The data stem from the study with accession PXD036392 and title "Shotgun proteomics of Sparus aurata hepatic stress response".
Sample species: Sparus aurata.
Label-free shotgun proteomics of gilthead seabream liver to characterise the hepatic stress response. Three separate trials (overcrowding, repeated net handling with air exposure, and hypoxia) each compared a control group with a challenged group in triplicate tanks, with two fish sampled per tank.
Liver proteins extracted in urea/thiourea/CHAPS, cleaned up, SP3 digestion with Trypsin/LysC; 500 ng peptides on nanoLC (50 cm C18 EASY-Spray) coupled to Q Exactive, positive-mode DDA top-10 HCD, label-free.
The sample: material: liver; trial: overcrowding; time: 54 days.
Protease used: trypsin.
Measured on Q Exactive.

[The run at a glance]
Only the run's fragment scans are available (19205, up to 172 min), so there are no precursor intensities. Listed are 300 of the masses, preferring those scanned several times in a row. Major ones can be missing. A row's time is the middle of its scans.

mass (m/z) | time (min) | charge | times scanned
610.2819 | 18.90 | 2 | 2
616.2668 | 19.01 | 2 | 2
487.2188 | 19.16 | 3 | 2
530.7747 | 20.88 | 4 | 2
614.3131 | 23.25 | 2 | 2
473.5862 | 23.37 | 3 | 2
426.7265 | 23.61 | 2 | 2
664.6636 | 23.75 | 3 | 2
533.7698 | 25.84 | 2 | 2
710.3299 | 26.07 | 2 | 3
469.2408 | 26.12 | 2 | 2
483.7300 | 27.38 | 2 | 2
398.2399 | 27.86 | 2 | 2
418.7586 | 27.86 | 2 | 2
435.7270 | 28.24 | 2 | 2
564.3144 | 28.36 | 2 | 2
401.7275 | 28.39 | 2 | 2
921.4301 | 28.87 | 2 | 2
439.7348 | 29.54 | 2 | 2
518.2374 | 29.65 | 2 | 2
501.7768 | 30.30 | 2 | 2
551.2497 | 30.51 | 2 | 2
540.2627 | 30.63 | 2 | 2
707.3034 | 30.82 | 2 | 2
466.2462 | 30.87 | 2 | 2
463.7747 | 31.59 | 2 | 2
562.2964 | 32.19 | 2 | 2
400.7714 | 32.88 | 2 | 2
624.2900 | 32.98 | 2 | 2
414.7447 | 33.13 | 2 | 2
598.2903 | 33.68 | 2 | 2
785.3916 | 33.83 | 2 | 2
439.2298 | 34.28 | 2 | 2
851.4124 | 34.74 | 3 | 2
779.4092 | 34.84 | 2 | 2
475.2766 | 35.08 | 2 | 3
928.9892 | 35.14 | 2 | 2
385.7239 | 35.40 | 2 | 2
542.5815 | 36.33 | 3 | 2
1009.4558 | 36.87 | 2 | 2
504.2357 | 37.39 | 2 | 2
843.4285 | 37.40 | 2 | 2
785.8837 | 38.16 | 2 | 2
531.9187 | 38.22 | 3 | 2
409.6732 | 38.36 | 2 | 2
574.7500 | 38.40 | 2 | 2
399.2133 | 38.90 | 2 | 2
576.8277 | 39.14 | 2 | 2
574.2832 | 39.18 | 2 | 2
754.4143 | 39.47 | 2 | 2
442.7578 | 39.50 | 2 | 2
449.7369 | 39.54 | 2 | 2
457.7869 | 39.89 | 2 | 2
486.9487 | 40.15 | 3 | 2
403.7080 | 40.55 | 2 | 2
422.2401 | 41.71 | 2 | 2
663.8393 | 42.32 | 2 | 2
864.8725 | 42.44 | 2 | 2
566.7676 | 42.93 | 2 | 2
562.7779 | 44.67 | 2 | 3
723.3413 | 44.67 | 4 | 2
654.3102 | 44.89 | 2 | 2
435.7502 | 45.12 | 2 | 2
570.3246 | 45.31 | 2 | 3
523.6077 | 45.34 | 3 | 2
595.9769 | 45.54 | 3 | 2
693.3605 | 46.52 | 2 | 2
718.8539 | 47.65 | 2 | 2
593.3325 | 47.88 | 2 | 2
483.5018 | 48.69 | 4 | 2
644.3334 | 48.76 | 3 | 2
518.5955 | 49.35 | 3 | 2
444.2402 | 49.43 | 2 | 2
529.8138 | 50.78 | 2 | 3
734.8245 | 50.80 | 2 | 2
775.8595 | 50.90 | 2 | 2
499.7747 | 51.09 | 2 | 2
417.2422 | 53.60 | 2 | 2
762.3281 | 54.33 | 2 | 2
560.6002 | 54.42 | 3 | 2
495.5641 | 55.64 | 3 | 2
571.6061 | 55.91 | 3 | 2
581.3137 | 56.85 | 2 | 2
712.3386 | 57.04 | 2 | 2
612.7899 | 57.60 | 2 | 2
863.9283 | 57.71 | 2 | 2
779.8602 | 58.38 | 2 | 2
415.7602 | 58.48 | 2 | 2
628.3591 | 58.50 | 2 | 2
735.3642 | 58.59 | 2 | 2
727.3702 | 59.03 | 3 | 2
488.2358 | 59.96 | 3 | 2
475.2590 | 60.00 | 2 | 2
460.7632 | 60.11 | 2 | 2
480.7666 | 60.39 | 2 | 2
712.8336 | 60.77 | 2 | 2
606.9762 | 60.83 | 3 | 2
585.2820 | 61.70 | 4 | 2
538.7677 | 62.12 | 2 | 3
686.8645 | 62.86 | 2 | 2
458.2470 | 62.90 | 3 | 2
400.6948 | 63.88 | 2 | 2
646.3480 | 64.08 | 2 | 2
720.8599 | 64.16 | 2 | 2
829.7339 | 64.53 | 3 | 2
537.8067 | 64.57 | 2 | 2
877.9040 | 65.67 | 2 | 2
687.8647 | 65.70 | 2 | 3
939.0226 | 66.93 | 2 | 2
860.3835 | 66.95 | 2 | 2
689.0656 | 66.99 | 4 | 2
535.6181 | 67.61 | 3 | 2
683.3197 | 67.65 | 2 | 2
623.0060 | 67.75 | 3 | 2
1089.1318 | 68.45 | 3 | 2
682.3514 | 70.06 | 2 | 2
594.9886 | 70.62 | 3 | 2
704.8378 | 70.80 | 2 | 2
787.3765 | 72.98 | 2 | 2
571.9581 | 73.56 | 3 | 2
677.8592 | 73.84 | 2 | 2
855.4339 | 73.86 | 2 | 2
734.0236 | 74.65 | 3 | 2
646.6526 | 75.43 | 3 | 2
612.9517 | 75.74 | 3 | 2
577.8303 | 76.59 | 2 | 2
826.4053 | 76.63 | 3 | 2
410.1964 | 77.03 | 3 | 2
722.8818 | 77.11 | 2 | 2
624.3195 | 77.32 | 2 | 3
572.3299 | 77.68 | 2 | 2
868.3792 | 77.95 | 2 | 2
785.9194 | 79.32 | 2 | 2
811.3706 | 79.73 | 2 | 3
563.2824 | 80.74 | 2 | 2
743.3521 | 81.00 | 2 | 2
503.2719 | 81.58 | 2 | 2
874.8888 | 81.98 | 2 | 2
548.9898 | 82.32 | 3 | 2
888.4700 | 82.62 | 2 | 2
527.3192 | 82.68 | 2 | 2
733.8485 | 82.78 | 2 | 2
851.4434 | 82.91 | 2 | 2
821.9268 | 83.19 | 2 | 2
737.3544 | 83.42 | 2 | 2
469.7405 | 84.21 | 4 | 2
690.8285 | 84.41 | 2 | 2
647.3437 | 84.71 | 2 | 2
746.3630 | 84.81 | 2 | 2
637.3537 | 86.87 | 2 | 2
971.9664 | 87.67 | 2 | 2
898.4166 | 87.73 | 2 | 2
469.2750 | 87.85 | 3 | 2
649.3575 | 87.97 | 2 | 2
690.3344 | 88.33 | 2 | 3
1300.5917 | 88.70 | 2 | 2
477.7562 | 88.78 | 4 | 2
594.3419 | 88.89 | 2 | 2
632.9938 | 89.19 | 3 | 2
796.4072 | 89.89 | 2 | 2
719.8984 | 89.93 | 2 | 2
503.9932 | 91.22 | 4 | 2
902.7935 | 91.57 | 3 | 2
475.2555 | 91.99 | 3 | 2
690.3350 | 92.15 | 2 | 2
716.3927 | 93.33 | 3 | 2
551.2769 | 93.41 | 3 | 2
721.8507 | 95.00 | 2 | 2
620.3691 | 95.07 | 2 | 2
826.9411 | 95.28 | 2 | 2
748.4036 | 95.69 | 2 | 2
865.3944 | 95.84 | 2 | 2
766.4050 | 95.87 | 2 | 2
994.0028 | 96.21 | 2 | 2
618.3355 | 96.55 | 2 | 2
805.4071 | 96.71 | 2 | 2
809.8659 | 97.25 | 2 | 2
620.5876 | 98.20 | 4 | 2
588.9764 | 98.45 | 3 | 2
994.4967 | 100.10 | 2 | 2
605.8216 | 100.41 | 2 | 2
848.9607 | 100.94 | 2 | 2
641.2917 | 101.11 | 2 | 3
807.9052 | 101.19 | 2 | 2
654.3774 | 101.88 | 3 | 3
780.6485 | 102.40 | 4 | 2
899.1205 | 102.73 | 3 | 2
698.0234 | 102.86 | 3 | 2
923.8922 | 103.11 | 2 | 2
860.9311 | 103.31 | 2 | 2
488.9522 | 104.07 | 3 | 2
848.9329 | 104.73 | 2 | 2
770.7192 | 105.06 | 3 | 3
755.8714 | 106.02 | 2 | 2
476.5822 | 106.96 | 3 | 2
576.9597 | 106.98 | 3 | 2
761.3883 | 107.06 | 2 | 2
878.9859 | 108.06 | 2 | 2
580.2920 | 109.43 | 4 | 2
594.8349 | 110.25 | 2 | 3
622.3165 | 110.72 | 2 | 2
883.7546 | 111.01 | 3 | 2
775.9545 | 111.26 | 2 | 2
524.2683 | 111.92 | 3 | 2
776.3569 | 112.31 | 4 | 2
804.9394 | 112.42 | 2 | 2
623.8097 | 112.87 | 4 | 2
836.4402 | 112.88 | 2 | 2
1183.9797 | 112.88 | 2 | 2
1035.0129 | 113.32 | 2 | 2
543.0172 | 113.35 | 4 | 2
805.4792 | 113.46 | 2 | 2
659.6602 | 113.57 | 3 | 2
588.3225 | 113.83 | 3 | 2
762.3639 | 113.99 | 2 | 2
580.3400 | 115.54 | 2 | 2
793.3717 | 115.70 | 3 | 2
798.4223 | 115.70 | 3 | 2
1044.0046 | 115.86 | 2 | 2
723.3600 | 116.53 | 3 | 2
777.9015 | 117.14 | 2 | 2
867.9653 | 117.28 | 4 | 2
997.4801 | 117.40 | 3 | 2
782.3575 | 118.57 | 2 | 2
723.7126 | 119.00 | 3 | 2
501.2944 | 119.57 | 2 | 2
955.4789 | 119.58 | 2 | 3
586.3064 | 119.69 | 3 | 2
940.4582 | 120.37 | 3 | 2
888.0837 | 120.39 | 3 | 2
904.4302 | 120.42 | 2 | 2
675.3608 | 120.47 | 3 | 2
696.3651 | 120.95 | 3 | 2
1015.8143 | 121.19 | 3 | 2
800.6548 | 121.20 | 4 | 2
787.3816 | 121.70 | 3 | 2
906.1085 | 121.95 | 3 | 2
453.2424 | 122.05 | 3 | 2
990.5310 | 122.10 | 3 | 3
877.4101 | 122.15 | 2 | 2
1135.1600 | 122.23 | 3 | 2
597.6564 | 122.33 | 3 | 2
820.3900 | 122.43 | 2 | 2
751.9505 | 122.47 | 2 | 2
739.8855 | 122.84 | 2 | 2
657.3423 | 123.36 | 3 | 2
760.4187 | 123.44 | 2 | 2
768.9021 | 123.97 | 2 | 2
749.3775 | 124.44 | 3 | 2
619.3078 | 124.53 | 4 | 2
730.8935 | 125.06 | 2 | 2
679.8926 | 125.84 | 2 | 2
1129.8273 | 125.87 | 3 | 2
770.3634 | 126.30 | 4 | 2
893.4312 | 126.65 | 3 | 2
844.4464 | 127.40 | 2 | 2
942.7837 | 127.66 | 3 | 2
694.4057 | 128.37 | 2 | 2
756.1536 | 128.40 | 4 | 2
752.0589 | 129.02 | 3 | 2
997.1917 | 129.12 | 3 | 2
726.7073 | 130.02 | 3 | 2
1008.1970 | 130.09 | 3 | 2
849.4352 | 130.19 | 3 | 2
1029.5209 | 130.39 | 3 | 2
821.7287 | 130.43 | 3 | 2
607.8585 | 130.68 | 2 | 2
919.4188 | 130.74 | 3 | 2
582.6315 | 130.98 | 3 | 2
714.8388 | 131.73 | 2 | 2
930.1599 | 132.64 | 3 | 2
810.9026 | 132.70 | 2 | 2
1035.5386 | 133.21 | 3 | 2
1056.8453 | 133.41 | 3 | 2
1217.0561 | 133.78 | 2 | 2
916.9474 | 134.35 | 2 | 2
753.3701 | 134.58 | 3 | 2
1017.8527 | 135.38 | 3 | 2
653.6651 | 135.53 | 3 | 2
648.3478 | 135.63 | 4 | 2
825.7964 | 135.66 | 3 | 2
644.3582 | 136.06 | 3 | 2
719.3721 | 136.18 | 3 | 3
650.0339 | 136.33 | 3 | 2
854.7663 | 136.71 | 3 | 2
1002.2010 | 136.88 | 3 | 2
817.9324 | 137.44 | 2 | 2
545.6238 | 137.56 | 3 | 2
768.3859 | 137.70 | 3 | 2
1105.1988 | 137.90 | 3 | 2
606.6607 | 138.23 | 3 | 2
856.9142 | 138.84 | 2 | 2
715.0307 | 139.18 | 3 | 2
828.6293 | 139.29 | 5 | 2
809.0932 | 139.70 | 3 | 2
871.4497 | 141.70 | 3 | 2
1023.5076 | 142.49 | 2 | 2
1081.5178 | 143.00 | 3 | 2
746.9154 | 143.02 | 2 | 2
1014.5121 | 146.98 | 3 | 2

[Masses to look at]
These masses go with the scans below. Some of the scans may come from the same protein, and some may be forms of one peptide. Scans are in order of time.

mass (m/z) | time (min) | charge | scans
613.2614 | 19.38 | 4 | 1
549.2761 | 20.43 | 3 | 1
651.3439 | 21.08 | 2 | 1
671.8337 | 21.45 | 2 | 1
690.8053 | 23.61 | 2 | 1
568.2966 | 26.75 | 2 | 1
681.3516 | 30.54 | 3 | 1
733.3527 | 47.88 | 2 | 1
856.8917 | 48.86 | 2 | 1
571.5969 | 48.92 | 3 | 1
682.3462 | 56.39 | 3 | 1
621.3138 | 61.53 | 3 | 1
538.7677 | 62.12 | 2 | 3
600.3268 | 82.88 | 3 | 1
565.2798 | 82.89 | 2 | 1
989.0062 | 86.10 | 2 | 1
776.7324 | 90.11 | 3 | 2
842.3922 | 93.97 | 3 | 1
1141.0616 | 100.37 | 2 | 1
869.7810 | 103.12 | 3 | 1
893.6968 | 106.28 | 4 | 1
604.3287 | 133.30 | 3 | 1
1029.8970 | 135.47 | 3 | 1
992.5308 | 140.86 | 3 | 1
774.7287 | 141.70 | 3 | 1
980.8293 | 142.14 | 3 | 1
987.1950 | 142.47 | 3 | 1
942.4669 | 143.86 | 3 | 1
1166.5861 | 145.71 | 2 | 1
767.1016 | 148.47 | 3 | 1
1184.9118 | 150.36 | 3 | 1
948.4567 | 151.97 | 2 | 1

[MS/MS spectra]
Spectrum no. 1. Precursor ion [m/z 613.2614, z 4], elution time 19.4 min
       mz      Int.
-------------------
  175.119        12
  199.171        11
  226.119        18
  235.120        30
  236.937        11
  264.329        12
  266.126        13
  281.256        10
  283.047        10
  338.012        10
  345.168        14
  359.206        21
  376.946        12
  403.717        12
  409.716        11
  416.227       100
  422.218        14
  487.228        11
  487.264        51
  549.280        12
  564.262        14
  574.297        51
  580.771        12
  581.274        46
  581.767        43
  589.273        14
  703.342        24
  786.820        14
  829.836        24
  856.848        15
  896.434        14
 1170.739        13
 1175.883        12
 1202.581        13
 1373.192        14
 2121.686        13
ID: HPQPEADSGGNHC(cam)TTSAESAGPSR
Estimated confidence: probable, 90%
Lower-ranked matches: n/a
Protein: UBX domain protein 7 (UBXN7, A0A671UWH3)
Assigned peaks:
- y1+ +R, 175.119
- y3+ +PS, 359.206
- y4+ +G, 416.227
- y5+ +A, 487.264
- y6+ +S, 574.297
- y7+ +E, 703.342
- b2+ +HP, 235.120
- b5+ +QPE, 589.273
- b3-H2O+, 345.168
- b15-NH3++, 786.820
- b16-H2O++, 829.836
- PQ internal, 226.119

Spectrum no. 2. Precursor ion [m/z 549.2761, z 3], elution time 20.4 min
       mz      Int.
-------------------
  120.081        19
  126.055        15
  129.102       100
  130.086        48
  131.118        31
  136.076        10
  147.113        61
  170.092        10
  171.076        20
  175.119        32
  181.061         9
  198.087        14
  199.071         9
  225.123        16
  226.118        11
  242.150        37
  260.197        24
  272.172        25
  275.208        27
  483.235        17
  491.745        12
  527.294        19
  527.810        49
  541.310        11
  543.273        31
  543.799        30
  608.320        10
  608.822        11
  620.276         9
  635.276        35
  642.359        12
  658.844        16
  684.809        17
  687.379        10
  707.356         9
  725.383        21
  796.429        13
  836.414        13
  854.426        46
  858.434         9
ID: QSNTEANQREEVLK
Estimated confidence: probable, 90%
Lower-ranked matches: n/a
Protein: Programmed cell death 6-interacting protein (pdcd6ip, A0A671U1Q6)
Assigned peaks:
- y1+ +K, 147.113
- y2+ +L, 260.197
- y9++, 543.799
- y10++ +E, 608.320
- y11++ +T, 658.844
- y1-H2O+, 129.102
- y1-NH3+, 130.086
- y12-NH3++, 707.356
- b2-H2O+, 198.087
- b2-NH3+, 199.071
- b11-H2O++, 635.276
- b12-H2O++, 684.809
- precursor-H2O+++, 543.273
- y10++ M+1, 608.822

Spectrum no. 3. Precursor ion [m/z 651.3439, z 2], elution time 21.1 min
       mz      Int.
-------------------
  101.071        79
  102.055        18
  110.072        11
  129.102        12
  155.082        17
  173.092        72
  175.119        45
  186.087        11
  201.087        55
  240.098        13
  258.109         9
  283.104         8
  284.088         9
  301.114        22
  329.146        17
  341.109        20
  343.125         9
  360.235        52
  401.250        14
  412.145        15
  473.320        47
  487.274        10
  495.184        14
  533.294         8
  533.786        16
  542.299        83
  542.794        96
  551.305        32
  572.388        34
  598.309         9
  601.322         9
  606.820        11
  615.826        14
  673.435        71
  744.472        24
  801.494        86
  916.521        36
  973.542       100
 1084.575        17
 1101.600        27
ID: AEQGDGATVLGKR
Estimated confidence: secure, 99%
Lower-ranked matches: n/a
Protein: Dimethylglycine dehydrogenase, mitochondrial (DMGDH, A0A671VKX2)
Assigned peaks:
- y1+ +R, 175.119
- y3+ +GK, 360.235
- y4+ +L, 473.320
- y5+ +V, 572.388
- y6+ +T, 673.435
- y7+ +A, 744.472
- y8+ +G, 801.494
- y8++, 401.250
- y9+ +D, 916.521
- y10+ +G, 973.542
- y10++, 487.274
- y11+ +Q, 1101.600
- y11++, 551.305
- y12++ +E, 615.826
- b2+ +AE, 201.087
- b3+ +Q, 329.146
- y11-NH3+, 1084.575
- y11-H2O++, 542.299
- y11-NH3++, 542.794
- y12-H2O++, 606.820
- a2+, 173.092
- QG internal, 186.087
- EQ-H2O internal, 240.098
- EQ internal, 258.109
- QGD internal, 301.114
- immonium Q, 101.071
- immonium E, 102.055

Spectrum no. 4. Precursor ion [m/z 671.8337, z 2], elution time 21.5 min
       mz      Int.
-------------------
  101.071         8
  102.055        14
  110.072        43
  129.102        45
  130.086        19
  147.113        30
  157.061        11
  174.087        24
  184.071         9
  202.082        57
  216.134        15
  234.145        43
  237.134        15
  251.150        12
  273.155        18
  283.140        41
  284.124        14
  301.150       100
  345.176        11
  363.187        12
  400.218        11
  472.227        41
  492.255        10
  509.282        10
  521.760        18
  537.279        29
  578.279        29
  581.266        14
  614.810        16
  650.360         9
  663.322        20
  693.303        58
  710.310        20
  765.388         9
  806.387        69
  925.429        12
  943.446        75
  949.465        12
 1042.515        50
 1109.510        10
ID: NSVVHLDSQESK
Estimated confidence: secure, 99%
Lower-ranked matches: n/a
Protein: Nipsnap homolog 3A (C. elegans) (NIPSNAP3B, A0A671TW62)
Assigned peaks:
- y1+ +K, 147.113
- y2+ +S, 234.145
- y3+ +E, 363.187
- y5+ +SQ, 578.279
- y6+ +D, 693.303
- y7+ +L, 806.387
- y8+ +H, 943.446
- y8++, 472.227
- y9+ +V, 1042.515
- y9++, 521.760
- y11++ +SV, 614.810
- b2+ +NS, 202.082
- b3+ +V, 301.150
- b4+ +V, 400.218
- b5+ +H, 537.279
- b6+ +L, 650.360
- b7+ +D, 765.388
- y1-H2O+, 129.102
- y1-NH3+, 130.086
- y2-H2O+, 216.134
- y3-H2O+, 345.176
- y8-H2O+, 925.429
- b2-H2O+, 184.071
- b3-H2O+, 283.140
- b3-NH3+, 284.124
- a2+, 174.087
- a3+, 273.155
- a5+, 509.282
- precursor-NH3++, 663.322
- VH internal, 237.134
- HL internal, 251.150
- immonium Q, 101.071
- immonium E, 102.055
- immonium H, 110.072

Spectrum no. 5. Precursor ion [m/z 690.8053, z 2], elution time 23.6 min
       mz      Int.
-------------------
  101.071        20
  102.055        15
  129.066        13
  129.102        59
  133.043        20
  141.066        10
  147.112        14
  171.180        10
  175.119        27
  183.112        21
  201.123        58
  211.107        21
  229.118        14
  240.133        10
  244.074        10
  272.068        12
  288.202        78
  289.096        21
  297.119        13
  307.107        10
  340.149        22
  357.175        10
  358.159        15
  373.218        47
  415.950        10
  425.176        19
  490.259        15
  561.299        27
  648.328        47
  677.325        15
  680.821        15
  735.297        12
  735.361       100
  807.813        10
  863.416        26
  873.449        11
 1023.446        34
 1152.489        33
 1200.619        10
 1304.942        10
ID: EVEC(cam)QSSASDLR
Estimated confidence: secure, 99%
Lower-ranked matches: n/a
Protein: CDK5 regulatory subunit associated protein 3 (CDK5RAP3, A0A671WQT3)
Assigned peaks:
- y1+ +R, 175.119
- y2+ +L, 288.202
- y4+ +SD, 490.259
- y5+ +A, 561.299
- y6+ +S, 648.328
- y7+ +S, 735.361
- y8+ +Q, 863.416
- y9+ +C(cam), 1023.446
- y10+ +E, 1152.489
- b2+ +EV, 229.118
- b3+ +E, 358.159
- b2-H2O+, 211.107
- b3-H2O+, 340.149
- a1+, 102.055
- a2+, 201.123
- C(cam)Q internal, 289.096
- immonium Q, 101.071
- immonium C(cam), 133.043

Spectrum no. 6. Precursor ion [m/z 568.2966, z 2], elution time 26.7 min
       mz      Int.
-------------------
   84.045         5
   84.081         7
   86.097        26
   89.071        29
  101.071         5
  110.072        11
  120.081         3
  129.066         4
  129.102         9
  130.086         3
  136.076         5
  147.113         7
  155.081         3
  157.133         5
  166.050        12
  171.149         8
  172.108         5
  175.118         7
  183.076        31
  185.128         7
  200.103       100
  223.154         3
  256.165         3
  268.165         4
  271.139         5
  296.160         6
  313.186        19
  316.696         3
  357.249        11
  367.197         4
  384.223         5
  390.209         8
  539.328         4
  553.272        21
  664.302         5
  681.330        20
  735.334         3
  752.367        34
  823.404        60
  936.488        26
ID: AQIAAQYSGAR
Estimated confidence: secure, 99%
Lower-ranked matches: n/a
Protein: Eukaryotic translation elongation factor 1 gamma (EEF1G, A0A671VRJ6)
Assigned peaks:
- y1+ +R, 175.118
- y4+ +SGA, 390.209
- y5+ +Y, 553.272
- y6+ +Q, 681.330
- y7+ +A, 752.367
- y8+ +A, 823.404
- y9+ +I, 936.488
- b2+ +AQ, 200.103
- b3+ +I, 313.186
- b4+ +A, 384.223
- y6-NH3+, 664.302
- y7-NH3+, 735.334
- b2-NH3+, 183.076
- b3-NH3+, 296.160
- b4-NH3+, 367.197
- a2+, 172.108
- GA internal, 129.066
- IA-CO internal, 157.133
- IA internal, 185.128
- IAA internal, 256.165
- AAQ internal, 271.139
- immonium Q-NH3, 84.045
- immonium L/I, 86.097
- immonium Q, 101.071
- immonium Y, 136.076

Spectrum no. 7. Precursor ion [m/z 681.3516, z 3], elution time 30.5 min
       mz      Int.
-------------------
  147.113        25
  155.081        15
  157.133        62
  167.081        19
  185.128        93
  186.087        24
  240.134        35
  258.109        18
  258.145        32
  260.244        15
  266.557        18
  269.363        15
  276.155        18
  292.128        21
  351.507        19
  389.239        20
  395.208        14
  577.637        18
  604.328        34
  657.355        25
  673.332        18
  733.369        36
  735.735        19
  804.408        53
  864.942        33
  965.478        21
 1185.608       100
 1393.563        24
ID: LAEGQTEKPGQVAEGSAIEK
Estimated confidence: secure, 99%
Lower-ranked matches: n/a
Protein: Thyroid hormone receptor associated protein 3b (thrap3b, A0A671U448)
Assigned peaks:
- y1+ +K, 147.113
- y2+ +E, 276.155
- y3+ +I, 389.239
- y6+ +GSA, 604.328
- y7+ +E, 733.369
- y8+ +A, 804.408
- y12+, 1185.608
- y13++ +K, 657.355
- y17++, 864.942
- b2+ +LA, 185.128
- y2-H2O+, 258.145
- a2+, 157.133
- PG internal, 155.081
- GQ internal, 186.087
- AEG internal, 258.109

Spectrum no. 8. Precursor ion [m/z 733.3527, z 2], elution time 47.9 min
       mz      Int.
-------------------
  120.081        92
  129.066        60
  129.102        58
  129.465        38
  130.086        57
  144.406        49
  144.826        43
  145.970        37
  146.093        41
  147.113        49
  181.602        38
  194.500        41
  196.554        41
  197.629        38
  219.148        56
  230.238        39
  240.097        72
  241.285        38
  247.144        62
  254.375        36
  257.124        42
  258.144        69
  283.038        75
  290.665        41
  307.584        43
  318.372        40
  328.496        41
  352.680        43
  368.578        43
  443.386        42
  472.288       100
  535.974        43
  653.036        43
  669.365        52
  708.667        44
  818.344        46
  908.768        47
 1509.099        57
ID: no confident match

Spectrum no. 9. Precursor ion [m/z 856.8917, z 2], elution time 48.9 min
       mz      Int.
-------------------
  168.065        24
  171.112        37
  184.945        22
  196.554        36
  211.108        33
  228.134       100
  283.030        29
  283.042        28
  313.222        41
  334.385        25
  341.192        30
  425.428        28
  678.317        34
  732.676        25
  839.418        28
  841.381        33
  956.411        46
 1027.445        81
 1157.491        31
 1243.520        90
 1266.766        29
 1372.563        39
ID: LGGLESEADYSYSGHK
Estimated confidence: secure, 99%
Lower-ranked matches: n/a
Protein: Cathepsin F (ctsf, A0A671YBA4)
Assigned peaks:
- y3+ +GHK, 341.192
- y6+ +SYS, 678.317
- y7+ +Y, 841.381
- y8+ +D, 956.411
- y9+ +A, 1027.445
- y11+ +SE, 1243.520
- b2+ +LG, 171.112
- b3+ +G, 228.134

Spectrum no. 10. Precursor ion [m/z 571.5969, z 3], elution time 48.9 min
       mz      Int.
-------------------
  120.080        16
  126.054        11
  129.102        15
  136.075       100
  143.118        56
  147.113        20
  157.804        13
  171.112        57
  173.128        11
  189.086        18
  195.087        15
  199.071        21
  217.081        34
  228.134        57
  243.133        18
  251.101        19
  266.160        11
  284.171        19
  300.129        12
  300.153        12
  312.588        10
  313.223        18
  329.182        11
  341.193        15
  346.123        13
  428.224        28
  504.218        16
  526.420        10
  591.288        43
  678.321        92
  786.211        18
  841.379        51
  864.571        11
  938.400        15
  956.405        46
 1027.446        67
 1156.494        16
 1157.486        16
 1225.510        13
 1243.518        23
Same neutral mass as scan 9, in a different charge state and at about the same time. The peaks in common include scan 9's b2+, b3+, y3+, y6+, y7+, y8+, y9+ and y11+.
ID: LGGLESEADYSYSGHK
Estimated confidence: secure, 99%
Lower-ranked matches: n/a
Protein: Cathepsin F (ctsf, A0A671YBA4)
Assigned peaks:
- y1+ +K, 147.113
- y2+ +H, 284.171
- y3+ +G, 341.193
- y4+ +S, 428.224
- y5+ +Y, 591.288
- y6+ +S, 678.321
- y7+ +Y, 841.379
- y8+ +D, 956.405
- y9+ +A, 1027.446
- y10+ +E, 1156.494
- y11+ +S, 1243.518
- b2+ +LG, 171.112
- b3+ +G, 228.134
- y1-H2O+, 129.102
- y2-H2O+, 266.160
- y8-H2O+, 938.400
- y11-H2O+, 1225.510
- a2+, 143.118
- ES-CO internal, 189.086
- GH internal, 195.087
- ES-H2O internal, 199.071
- ES internal, 217.081
- LE internal, 243.133
- YS internal, 251.101
- GLE internal, 300.153
- ESE internal, 346.123
- immonium Y, 136.075

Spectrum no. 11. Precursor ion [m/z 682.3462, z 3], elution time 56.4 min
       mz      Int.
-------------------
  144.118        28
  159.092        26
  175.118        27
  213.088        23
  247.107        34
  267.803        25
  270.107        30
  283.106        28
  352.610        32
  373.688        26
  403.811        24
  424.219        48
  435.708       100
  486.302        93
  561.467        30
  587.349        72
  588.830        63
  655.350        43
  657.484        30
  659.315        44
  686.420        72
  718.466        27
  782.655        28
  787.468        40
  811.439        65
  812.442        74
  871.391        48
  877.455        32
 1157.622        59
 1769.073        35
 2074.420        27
ID: QYEVRPDPDGTTVTPITR
Estimated confidence: probable, 90%
Lower-ranked matches: n/a
Protein: Cytochrome P450 family 27 subfamily A member 3 (si:dkey-91i10.3, A0A671XTZ6)
Assigned peaks:
- y1+ +R, 175.118
- y4+ +PIT, 486.302
- y5+ +T, 587.349
- y6+ +V, 686.420
- y7+ +T, 787.468
- y11+, 1157.622
- y16++, 877.455
- b5-NH3+, 659.315
- b7-NH3+, 871.391
- b7-H2O++, 435.708
- PD internal, 213.088
- PDG internal, 270.107

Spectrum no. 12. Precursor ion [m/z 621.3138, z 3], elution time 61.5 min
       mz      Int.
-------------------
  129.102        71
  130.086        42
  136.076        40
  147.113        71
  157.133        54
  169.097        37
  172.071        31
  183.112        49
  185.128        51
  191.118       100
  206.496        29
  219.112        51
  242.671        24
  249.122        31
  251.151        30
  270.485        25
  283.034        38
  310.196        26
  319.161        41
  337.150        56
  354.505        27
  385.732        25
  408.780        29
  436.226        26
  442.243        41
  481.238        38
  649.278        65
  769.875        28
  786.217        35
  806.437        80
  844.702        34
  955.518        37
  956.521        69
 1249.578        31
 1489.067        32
ID: unidentified

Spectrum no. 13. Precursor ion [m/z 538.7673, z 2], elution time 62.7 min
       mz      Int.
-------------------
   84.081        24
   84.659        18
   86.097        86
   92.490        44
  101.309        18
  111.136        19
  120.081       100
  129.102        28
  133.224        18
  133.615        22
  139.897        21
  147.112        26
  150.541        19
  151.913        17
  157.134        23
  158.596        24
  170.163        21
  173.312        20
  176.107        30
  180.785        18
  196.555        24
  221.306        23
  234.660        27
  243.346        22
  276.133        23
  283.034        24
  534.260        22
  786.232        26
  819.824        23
ID: unknown

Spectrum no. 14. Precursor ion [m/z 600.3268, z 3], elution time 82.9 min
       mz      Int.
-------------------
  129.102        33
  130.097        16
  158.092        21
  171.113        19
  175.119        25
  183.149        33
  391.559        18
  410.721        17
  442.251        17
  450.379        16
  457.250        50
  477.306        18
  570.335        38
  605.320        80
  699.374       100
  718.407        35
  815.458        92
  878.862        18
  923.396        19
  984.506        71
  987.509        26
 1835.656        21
ID: RTQAIEIGDPLLESTR
Estimated confidence: secure, 99%
Lower-ranked matches: n/a
Protein: Aldehyde dehydrogenase 9 family, member A1b (aldh9a1b, A0A671UQF3)
Assigned peaks:
- y1+ +R, 175.119
- y5+, 605.320
- y6+ +L, 718.407
- y7+ +P, 815.458
- y9+ +GD, 987.509
- b4+, 457.250
- b5+ +I, 570.335
- b6+ +E, 699.374
- b9+ +IGD, 984.506
- y1-NH3+, 158.092
- IG internal, 171.113

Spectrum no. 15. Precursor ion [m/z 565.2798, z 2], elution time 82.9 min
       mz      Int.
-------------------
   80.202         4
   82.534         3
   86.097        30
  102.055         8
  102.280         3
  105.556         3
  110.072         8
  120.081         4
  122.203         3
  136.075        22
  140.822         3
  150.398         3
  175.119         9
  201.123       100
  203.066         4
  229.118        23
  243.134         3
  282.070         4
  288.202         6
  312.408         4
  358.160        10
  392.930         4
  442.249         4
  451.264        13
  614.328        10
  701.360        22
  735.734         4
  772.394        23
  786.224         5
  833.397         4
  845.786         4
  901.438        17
ID: DLEASYYLR
Estimated confidence: secure, 99%
Lower-ranked matches: n/a
Protein: Dimethylglycine dehydrogenase, mitochondrial (DMGDH, A0A671VKX2)
Assigned peaks:
- y1+ +R, 175.119
- y2+ +L, 288.202
- y3+ +Y, 451.264
- y4+ +Y, 614.328
- y5+ +S, 701.360
- y6+ +A, 772.394
- y7+ +E, 901.438
- b2+ +DL, 229.118
- b3+ +E, 358.160
- a2+, 201.123
- LE internal, 243.134
- immonium L/I, 86.097
- immonium E, 102.055
- immonium Y, 136.075

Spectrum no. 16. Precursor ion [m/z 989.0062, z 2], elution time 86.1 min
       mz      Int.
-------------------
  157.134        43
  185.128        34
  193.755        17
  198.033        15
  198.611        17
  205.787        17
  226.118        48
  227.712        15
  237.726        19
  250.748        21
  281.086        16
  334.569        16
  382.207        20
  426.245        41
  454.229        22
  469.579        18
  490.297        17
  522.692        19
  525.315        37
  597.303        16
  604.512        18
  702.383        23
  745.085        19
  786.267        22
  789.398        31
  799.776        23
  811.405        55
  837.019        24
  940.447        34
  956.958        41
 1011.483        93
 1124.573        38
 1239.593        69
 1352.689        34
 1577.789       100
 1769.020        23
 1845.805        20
ID: ALSQPQLDLAEGNDVGPPR
Estimated confidence: secure, 99%
Lower-ranked matches: n/a
Protein: asparaginase (ASPG, A0A671UXT4)
Assigned peaks:
- y4+, 426.245
- y5+ +V, 525.315
- y8+ +GND, 811.405
- y9+ +E, 940.447
- y10+ +A, 1011.483
- y11+ +L, 1124.573
- y12+ +D, 1239.593
- y13+ +L, 1352.689
- y15+ +PQ, 1577.789
- y15++, 789.398
- b2+ +AL, 185.128
- b4-H2O+, 382.207
- a2+, 157.134
- QP internal, 226.118
- PQLD internal, 454.229

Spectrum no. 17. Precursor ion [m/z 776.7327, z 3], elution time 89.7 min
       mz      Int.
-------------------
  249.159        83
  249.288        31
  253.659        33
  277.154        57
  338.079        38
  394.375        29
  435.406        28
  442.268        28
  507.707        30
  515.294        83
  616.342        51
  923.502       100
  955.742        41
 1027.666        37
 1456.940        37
ID: LYETLEAETGQAVGLHTPGSVR
Estimated confidence: uncertain, 60%
Lower-ranked matches: n/a
Protein: Dimethylglycine dehydrogenase, mitochondrial (DMGDH, A0A671VKX2), if the peptide is right
Assigned peaks:
- y5+, 515.294
- y6+ +T, 616.342
- y9+ +GLH, 923.502
- b2+ +LY, 277.154
- a2+, 249.159

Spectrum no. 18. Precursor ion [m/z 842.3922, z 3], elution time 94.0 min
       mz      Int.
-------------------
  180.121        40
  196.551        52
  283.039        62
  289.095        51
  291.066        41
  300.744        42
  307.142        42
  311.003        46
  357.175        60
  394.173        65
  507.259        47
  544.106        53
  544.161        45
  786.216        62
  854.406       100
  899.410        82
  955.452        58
ID: EVANEGDALVAGGVC(cam)QTPSYLSC(cam)K
Estimated confidence: probable, 90%
Lower-ranked matches: n/a
Protein: Betaine homocysteine methyltransferase 6 (BHMT6, A0A0A6YZ07)
Assigned peaks:
- y2+ +C(cam)K, 307.142
- y3+ +S, 394.173
- y4+ +L, 507.259
- y7+ +PSY, 854.406
- y8+ +T, 955.452
- b9+, 899.410
- C(cam)Q internal, 289.095
- GDAL internal, 357.175

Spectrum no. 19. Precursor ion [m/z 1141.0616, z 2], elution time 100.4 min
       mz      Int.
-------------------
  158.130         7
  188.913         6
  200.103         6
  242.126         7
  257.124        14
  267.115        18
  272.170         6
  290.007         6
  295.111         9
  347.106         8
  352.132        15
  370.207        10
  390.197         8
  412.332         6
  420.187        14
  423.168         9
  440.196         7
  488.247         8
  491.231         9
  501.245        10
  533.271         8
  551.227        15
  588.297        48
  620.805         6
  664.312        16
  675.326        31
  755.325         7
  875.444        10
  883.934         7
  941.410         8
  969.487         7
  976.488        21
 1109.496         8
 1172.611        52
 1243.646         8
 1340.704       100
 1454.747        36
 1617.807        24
ID: MYGAQIYNPAPVTSLSPTADGK
Estimated confidence: secure, 99%
Lower-ranked matches: n/a
Protein: Dimethylglycine dehydrogenase, mitochondrial (DMGDH, A0A671VKX2)
Assigned peaks:
- y4+, 390.197
- y6+ +PT, 588.297
- y7+ +S, 675.326
- y9+ +SL, 875.444
- y10+ +T, 976.488
- y12+ +PV, 1172.611
- y13+ +A, 1243.646
- y14+ +P, 1340.704
- y15+ +N, 1454.747
- y16+ +Y, 1617.807
- b2+ +MY, 295.111
- b3+ +G, 352.132
- b4+ +A, 423.168
- b5+ +Q, 551.227
- b6+ +I, 664.312
- b8+ +YN, 941.410
- b10+ +PA, 1109.496
- a2+, 267.115
- AQ internal, 200.103
- GAQ internal, 257.124
- GAQI internal, 370.207
- YGAQ internal, 420.187
- IYNP internal, 488.247

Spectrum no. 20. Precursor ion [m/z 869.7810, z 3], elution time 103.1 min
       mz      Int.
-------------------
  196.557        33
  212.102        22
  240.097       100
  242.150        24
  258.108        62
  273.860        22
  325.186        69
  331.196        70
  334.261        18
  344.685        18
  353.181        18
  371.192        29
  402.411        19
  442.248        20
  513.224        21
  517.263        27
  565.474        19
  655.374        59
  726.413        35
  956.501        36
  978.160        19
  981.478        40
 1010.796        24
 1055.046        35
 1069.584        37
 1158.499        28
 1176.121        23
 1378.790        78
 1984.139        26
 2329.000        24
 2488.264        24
ID: EQLQTFSEEHPVLLTEAPLNPSK
Estimated confidence: probable, 90%
Lower-ranked matches: n/a
Protein: Actin related protein 1B (ACTR1A, A0A671VYM3)
Assigned peaks:
- y3+ +PSK, 331.196
- y6+ +PLN, 655.374
- y7+ +A, 726.413
- y9+ +TE, 956.501
- y10+ +L, 1069.584
- y13+ +PVL, 1378.790
- y19++, 1055.046
- b2+ +EQ, 258.108
- b3+ +L, 371.192
- b2-H2O+, 240.097
- b3-H2O+, 353.181
- NP internal, 212.102
- QL internal, 242.150
- PLN internal, 325.186

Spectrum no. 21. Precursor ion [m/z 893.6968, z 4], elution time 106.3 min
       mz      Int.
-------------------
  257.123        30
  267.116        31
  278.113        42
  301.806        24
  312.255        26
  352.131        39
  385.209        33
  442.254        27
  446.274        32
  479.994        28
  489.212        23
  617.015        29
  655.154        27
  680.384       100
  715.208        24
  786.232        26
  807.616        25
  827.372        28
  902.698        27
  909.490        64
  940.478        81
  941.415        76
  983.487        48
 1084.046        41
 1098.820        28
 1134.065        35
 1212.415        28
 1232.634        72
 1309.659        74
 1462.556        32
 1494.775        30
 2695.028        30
ID: MYGAQIYNPAPVTSLSPTADGKWDVQTPHGTIR
Estimated confidence: probable, 90%
Lower-ranked matches: n/a
Protein: Dimethylglycine dehydrogenase, mitochondrial (DMGDH, A0A671VKX2)
Assigned peaks:
- y4+, 446.274
- y6+ +PH, 680.384
- y8+ +QT, 909.490
- y11+ +WDV, 1309.659
- y13+ +GK, 1494.775
- y18++, 983.487
- y21++ +TSL, 1134.065
- b3+ +MYG, 352.131
- b7+, 827.372
- b8+ +N, 941.415
- a2+, 267.116
- GAQ internal, 257.123
- YN internal, 278.113
- PVTS internal, 385.209

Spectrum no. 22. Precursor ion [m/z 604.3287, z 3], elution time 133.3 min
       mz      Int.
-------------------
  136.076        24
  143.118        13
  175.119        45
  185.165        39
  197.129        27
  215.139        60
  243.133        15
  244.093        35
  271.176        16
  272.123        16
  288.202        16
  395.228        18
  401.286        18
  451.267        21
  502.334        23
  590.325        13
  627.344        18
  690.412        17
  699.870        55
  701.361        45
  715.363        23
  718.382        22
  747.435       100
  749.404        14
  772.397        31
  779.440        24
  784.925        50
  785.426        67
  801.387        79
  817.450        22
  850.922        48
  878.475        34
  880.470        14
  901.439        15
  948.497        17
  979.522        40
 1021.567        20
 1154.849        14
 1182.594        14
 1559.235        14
Relative to scan 15, the neutral mass is about 681.42 Da heavier. Recurring here: scan 15's y1+, y2+, y3+, y5+, y6+ and y7+.
ID: ELAVIRDLEASYYLR
Estimated confidence: secure, 99%
Lower-ranked matches: n/a
Protein: Dimethylglycine dehydrogenase, mitochondrial (DMGDH, A0A671VKX2)
Assigned peaks:
- y1+ +R, 175.119
- y2+ +L, 288.202
- y3+ +Y, 451.267
- y5+ +SY, 701.361
- y6+ +A, 772.397
- y7+ +E, 901.439
- y11++, 699.870
- y12++ +V, 749.404
- y13++ +A, 784.925
- b2+ +EL, 243.133
- y2-NH3+, 271.176
- b4-H2O+, 395.228
- b7-H2O+, 779.440
- b9-H2O+, 1021.567
- b11-H2O++, 590.325
- a2+, 215.139
- immonium Y, 136.076
- y13++ M+1, 785.426
Probable co-eluting peptide: GGEMIETLTMGSTTLIR, charge 3, m/z 603.97; its peaks: b3+ 244.093, y3+ 401.286, y4+ 502.334, y6+ 690.412, y7+ 747.435, y8+ 878.475, y9+ 979.522

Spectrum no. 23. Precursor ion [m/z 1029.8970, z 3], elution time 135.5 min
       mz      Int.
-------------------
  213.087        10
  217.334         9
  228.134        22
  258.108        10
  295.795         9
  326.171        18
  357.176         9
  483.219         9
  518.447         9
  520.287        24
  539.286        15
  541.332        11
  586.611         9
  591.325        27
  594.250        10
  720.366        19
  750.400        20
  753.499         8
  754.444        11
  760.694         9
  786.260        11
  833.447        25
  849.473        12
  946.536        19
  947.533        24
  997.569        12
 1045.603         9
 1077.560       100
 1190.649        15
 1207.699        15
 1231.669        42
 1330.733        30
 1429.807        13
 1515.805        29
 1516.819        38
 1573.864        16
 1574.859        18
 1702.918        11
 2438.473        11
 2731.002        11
ID: KADIINVVSGPITYTPDLLPMVGPHQGVR
Estimated confidence: probable, 90%
Lower-ranked matches: n/a
Protein: Dimethylglycine dehydrogenase, mitochondrial (DMGDH, A0A671VKX2)
Assigned peaks:
- y7+, 750.400
- y8+ +V, 849.473
- y10+ +PM, 1077.560
- y10++, 539.286
- y11+ +L, 1190.649
- y14+ +PDL, 1515.805
- y25++, 1330.733
- b5+, 541.332
- b7+ +NV, 754.444
- b10+ +VSG, 997.569
- b12+ +PI, 1207.699
- PDL internal, 326.171
- y14+ M+1, 1516.819

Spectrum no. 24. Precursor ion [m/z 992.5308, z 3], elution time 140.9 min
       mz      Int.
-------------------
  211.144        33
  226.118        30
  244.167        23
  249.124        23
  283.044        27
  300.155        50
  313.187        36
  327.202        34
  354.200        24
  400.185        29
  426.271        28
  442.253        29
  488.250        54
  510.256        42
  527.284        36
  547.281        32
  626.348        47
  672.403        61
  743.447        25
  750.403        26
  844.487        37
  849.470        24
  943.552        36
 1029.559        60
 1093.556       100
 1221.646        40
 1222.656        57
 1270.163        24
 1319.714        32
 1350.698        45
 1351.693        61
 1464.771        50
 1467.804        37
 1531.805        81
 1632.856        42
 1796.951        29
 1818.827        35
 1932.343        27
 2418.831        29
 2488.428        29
ID: ADIINVVSGPITYTPDLLPM(ox)VGPHQGVR
Estimated confidence: probable, 90%
Lower-ranked matches: n/a
Protein: Dimethylglycine dehydrogenase, mitochondrial (DMGDH, A0A671VKX2)
Assigned peaks:
- y7+, 750.403
- y8+ +V, 849.470
- y10+ +PM(ox), 1093.556
- y10++, 547.281
- y12+ +LL, 1319.714
- y14+ +PD, 1531.805
- y15+ +T, 1632.856
- b3+ +ADI, 300.155
- b5+ +IN, 527.284
- b6+ +V, 626.348
- b26++, 1351.693
- y10-CH4SO+, 1029.559
- y14-CH4SO+, 1467.804
- b5-NH3+, 510.256
- NVV internal, 313.187
- INV internal, 327.202
- INVV internal, 426.271

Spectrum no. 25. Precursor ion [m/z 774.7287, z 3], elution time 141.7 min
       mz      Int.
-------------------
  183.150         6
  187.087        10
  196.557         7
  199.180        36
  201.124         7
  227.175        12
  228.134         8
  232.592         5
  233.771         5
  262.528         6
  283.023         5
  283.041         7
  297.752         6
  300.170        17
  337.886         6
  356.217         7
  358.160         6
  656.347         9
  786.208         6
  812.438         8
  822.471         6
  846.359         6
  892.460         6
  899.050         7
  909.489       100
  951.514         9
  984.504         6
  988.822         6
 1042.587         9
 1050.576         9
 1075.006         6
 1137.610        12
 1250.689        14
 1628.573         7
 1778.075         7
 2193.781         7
ID: LIEDVEEMLNNLPGVTSVHGR
Estimated confidence: probable, 90%
Lower-ranked matches: n/a
Protein: 26S proteasome non-ATPase regulatory subunit 13 (PSMD13, A0A671WLZ0)
Assigned peaks:
- y6+, 656.347
- y8+ +GV, 812.438
- y9+ +P, 909.489
- b2+ +LI, 227.175
- b3+ +E, 356.217
- y9-NH3+, 892.460
- a2+, 199.180
- VT internal, 201.124
- LN internal, 228.134
- IED internal, 358.160

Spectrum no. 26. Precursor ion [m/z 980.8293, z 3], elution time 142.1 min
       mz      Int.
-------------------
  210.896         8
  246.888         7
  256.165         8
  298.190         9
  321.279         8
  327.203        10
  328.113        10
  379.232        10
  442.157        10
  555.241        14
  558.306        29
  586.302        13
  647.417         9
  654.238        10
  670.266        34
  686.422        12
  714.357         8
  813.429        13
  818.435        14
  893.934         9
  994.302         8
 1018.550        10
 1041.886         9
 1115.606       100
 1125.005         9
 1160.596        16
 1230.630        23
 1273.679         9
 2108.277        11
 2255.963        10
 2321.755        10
ID: AALAAGMQVVMIPDDNLDPSLTQEATLR
Estimated confidence: probable, 90%
Lower-ranked matches: n/a
Protein: Pseudouridine-5'-phosphatase (PUDP, A0A671YEZ5)
Assigned peaks:
- y7+, 818.435
- y9+ +SL, 1018.550
- y10+ +P, 1115.606
- y10++, 558.306
- y11+ +D, 1230.630
- b3+ +AAL, 256.165
- b4+ +A, 327.203
- b7+ +AGM, 586.302
- b8+ +Q, 714.357
- b9+ +V, 813.429
- PDD internal, 328.113
- PDDN internal, 442.157
- PDDNL internal, 555.241
- PDDNLD internal, 670.266

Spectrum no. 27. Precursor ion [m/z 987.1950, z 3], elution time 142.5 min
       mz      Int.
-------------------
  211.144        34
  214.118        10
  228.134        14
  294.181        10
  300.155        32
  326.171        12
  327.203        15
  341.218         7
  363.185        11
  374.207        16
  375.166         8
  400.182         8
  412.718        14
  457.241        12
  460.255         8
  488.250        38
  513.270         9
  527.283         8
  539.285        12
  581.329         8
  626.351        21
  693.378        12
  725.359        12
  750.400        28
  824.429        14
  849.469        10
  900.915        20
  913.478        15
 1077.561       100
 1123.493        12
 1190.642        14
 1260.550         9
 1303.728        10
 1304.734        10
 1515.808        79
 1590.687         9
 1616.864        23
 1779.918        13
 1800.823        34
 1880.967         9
Compared with scan 24, the neutral mass is about 16.01 Da lighter. The peaks in common include that scan's b3+, b5+, b6+, y7+ and y8+. Shifted by that mass, divided by the ion's charge: scan 24's y10+ to 1077.561, y10++ to 539.285, y12+ to 1303.728, y14+ to 1515.808, y15+ to 1616.864.
ID: ADIINVVSGPITYTPDLLPMVGPHQGVR
Estimated confidence: probable, 90%
Lower-ranked matches: n/a
Protein: Dimethylglycine dehydrogenase, mitochondrial (DMGDH, A0A671VKX2)
Assigned peaks:
- y6+, 693.378
- y7+ +G, 750.400
- y8+ +V, 849.469
- y10+ +PM, 1077.561
- y10++, 539.285
- y11+ +L, 1190.642
- y12+ +L, 1303.728
- y14+ +PD, 1515.808
- y15+ +T, 1616.864
- y16+ +Y, 1779.918
- y17+ +T, 1880.967
- b3+ +ADI, 300.155
- b5+ +IN, 527.283
- b6+ +V, 626.351
- PI internal, 211.144
- NV internal, 214.118
- IN internal, 228.134
- PDL internal, 326.171
- INV internal, 327.203
- IIN internal, 341.218
- y12+ M+1, 1304.734

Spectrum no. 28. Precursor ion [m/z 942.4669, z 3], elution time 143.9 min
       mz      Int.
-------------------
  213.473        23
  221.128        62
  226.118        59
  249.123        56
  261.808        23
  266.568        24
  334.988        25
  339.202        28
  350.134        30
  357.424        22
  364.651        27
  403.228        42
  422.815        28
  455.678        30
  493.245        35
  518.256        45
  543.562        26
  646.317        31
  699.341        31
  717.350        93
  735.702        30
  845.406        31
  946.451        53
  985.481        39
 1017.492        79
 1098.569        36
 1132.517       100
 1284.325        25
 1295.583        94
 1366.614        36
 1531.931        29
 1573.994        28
ID: TFLPQISETTEVLAYDATQAQDVER
Estimated confidence: probable, 90%
Lower-ranked matches: n/a
Protein: NADH dehydrogenase [ubiquinone] 1 alpha subcomplex subunit 10, mitochondrial (NDUFA10, A0A671Z3N4)
Assigned peaks:
- y3+ +VER, 403.228
- y4+ +D, 518.256
- y5+ +Q, 646.317
- y6+ +A, 717.350
- y7+ +Q, 845.406
- y8+ +T, 946.451
- y9+ +A, 1017.492
- y10+ +D, 1132.517
- y11+ +Y, 1295.583
- y12+ +A, 1366.614
- b2+ +TF, 249.123
- y6-H2O+, 699.341
- a2+, 221.128
- PQ internal, 226.118
- LPQ internal, 339.202
- AYD internal, 350.134

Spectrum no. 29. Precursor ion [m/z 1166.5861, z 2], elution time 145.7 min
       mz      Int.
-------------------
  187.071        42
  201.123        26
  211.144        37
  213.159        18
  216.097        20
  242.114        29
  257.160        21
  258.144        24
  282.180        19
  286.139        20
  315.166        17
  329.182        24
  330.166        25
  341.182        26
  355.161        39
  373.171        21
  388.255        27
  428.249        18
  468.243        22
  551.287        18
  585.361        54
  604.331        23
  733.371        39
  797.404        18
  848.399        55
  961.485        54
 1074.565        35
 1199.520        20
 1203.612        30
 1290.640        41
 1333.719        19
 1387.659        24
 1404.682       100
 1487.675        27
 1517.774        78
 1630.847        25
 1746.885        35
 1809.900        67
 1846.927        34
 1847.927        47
ID: GEVSITDLINSELLDETDLQK
Estimated confidence: probable, 90%
Lower-ranked matches: n/a
Protein: Desmoplakin (DSP, A0A671Y523)
Assigned peaks:
- y3+ +LQK, 388.255
- y5+ +TD, 604.331
- y6+ +E, 733.371
- y7+ +D, 848.399
- y8+ +L, 961.485
- y9+ +L, 1074.565
- y10+ +E, 1203.612
- y11+ +S, 1290.640
- y12+ +N, 1404.682
- y13+ +I, 1517.774
- y14+ +L, 1630.847
- y16+ +TD, 1846.927
- b2+ +GE, 187.071
- b3+ +V, 286.139
- b4+ +S, 373.171
- y2-H2O+, 257.160
- y12-NH3+, 1387.659
- b4-H2O+, 355.161
- b5-H2O+, 468.243
- b8-H2O+, 797.404
- a3+, 258.144
- SI internal, 201.123
- INS internal, 315.166
- ITD internal, 330.166
- LINS internal, 428.249
- y16+ M+1, 1847.927

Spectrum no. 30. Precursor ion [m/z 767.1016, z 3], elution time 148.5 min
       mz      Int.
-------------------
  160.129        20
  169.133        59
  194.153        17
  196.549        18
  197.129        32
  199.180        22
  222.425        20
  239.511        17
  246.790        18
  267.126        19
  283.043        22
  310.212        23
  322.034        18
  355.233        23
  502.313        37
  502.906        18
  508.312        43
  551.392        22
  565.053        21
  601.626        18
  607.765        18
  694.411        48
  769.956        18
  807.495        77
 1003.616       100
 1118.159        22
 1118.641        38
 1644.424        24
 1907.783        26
ID: LLQAQESAGGILDPVLSVFLTK
Estimated confidence: probable, 90%
Lower-ranked matches: n/a
Protein: Desmoplakin (DSP, A0A671Y523)
Assigned peaks:
- y4+, 508.312
- y6+ +SV, 694.411
- y7+ +L, 807.495
- y9+ +PV, 1003.616
- y9++, 502.313
- y10+ +D, 1118.641
- b3+ +LLQ, 355.233
- a2+, 199.180
- PV-CO internal, 169.133
- PV internal, 197.129
- PVL internal, 310.212

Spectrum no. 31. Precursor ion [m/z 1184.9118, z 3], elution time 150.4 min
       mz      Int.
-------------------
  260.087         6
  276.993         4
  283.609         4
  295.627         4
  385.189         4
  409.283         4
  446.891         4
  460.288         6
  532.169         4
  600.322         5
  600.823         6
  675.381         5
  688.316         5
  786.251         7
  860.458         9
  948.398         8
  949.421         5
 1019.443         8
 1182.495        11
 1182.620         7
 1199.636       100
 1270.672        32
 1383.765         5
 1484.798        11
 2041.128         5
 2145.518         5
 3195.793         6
ID: SGDISDLMEAYGSLDNVAMVTLAPELANSQSVVR
Estimated confidence: probable, 90%
Lower-ranked matches: n/a
Protein: N-acetylglucosamine-6-phosphate deacetylase (AMDHD2, A0A671VQU3)
Assigned peaks:
- y4+, 460.288
- y6+ +SQ, 675.381
- y8+ +AN, 860.458
- y11+ +PEL, 1199.636
- y11++, 600.322
- y12+ +A, 1270.672
- y13+ +L, 1383.765
- y14+ +T, 1484.798
- b3+ +SGD, 260.087
- b7+, 688.316
- b9+ +ME, 948.398
- b10+ +A, 1019.443
- b11+ +Y, 1182.495
- y11-NH3+, 1182.620
- y11++ M+1, 600.823

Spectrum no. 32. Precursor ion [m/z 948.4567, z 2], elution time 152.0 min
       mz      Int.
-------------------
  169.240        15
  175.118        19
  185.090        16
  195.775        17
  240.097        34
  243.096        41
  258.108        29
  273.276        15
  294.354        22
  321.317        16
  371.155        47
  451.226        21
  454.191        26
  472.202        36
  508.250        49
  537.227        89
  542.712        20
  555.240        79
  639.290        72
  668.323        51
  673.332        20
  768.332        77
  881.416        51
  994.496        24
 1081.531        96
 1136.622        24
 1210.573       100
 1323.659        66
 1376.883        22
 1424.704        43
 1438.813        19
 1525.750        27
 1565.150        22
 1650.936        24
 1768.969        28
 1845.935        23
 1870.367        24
ID: (ac)-AEQTTLESLLEMGFER
Estimated confidence: secure, 99%
Lower-ranked matches: n/a
Protein: UBX domain protein 1 (ubxn1, A0A671WJR7)
Assigned peaks:
- y1+ +R, 175.118
- y3+ +FE, 451.226
- y4+ +G, 508.250
- y5+ +M, 639.290
- y6+ +E, 768.332
- y7+ +L, 881.416
- y8+ +L, 994.496
- y9+ +S, 1081.531
- y10+ +E, 1210.573
- y11+ +L, 1323.659
- y12+ +T, 1424.704
- y13+ +T, 1525.750
- b2+ +(ac)-AE, 243.096
- b3+ +Q, 371.155
- b4+ +T, 472.202
- b4-H2O+, 454.191
- b5-H2O+, 555.240
- b6-H2O+, 668.323
- EQ-H2O internal, 240.097
- EQ internal, 258.108

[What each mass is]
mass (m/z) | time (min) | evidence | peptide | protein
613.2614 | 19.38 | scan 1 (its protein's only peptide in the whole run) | HPQPEADSGGNHC(cam)TTSAESAGPSR | UBXN7 (rests on one peptide)
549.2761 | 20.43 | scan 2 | QSNTEANQREEVLK | pdcd6ip
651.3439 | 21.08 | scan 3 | AEQGDGATVLGKR | DMGDH
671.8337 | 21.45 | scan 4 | NSVVHLDSQESK | NIPSNAP3B
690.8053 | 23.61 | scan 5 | EVEC(cam)QSSASDLR | CDK5RAP3
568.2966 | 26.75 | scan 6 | AQIAAQYSGAR | EEF1G
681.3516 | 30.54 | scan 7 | LAEGQTEKPGQVAEGSAIEK | thrap3b
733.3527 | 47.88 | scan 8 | unknown | -
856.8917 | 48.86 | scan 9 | LGGLESEADYSYSGHK | ctsf
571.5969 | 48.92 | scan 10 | LGGLESEADYSYSGHK | ctsf
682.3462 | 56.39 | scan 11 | QYEVRPDPDGTTVTPITR | si:dkey-91i10.3
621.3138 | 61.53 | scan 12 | unknown | -
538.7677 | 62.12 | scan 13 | unknown | -
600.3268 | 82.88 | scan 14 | RTQAIEIGDPLLESTR | aldh9a1b
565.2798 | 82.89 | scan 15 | DLEASYYLR | DMGDH
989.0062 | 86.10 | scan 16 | ALSQPQLDLAEGNDVGPPR | ASPG
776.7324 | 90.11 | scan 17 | LYETLEAETGQAVGLHTPGSVR (uncertain) | DMGDH, if the peptide is right
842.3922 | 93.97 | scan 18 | EVANEGDALVAGGVC(cam)QTPSYLSC(cam)K | BHMT6
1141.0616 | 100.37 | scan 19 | MYGAQIYNPAPVTSLSPTADGK | DMGDH
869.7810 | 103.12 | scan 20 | EQLQTFSEEHPVLLTEAPLNPSK | ACTR1A
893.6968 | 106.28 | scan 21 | MYGAQIYNPAPVTSLSPTADGKWDVQTPHGTIR | DMGDH
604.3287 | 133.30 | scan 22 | ELAVIRDLEASYYLR | DMGDH
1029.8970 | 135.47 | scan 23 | KADIINVVSGPITYTPDLLPMVGPHQGVR | DMGDH
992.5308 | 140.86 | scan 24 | ADIINVVSGPITYTPDLLPM(ox)VGPHQGVR | DMGDH
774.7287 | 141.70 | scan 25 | LIEDVEEMLNNLPGVTSVHGR | PSMD13
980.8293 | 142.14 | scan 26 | AALAAGMQVVMIPDDNLDPSLTQEATLR | PUDP
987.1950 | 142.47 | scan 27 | ADIINVVSGPITYTPDLLPMVGPHQGVR | DMGDH
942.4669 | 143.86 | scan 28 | TFLPQISETTEVLAYDATQAQDVER | NDUFA10
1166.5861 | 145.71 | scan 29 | GEVSITDLINSELLDETDLQK | DSP
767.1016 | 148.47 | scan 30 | LLQAQESAGGILDPVLSVFLTK | DSP
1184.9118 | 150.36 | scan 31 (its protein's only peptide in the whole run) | SGDISDLMEAYGSLDNVAMVTLAPELANSQSVVR | AMDHD2 (rests on one peptide)
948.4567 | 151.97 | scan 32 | (ac)-AEQTTLESLLEMGFER | ubxn1

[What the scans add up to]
- Scans 3, 15, 19, 21, 22, 23, 24 and 27: 7 peptides of Dimethylglycine dehydrogenase, mitochondrial (DMGDH, A0A671VKX2). These scans cover residues 38-50, 213-245, 292-306 and 366-394 of its 870 residues. Scan 17 may belong here too.
- Scans 29 and 30: 2 peptides of Desmoplakin (DSP, A0A671Y523). These scans cover residues 1969-1990 and 2060-2080 of its 2715 residues.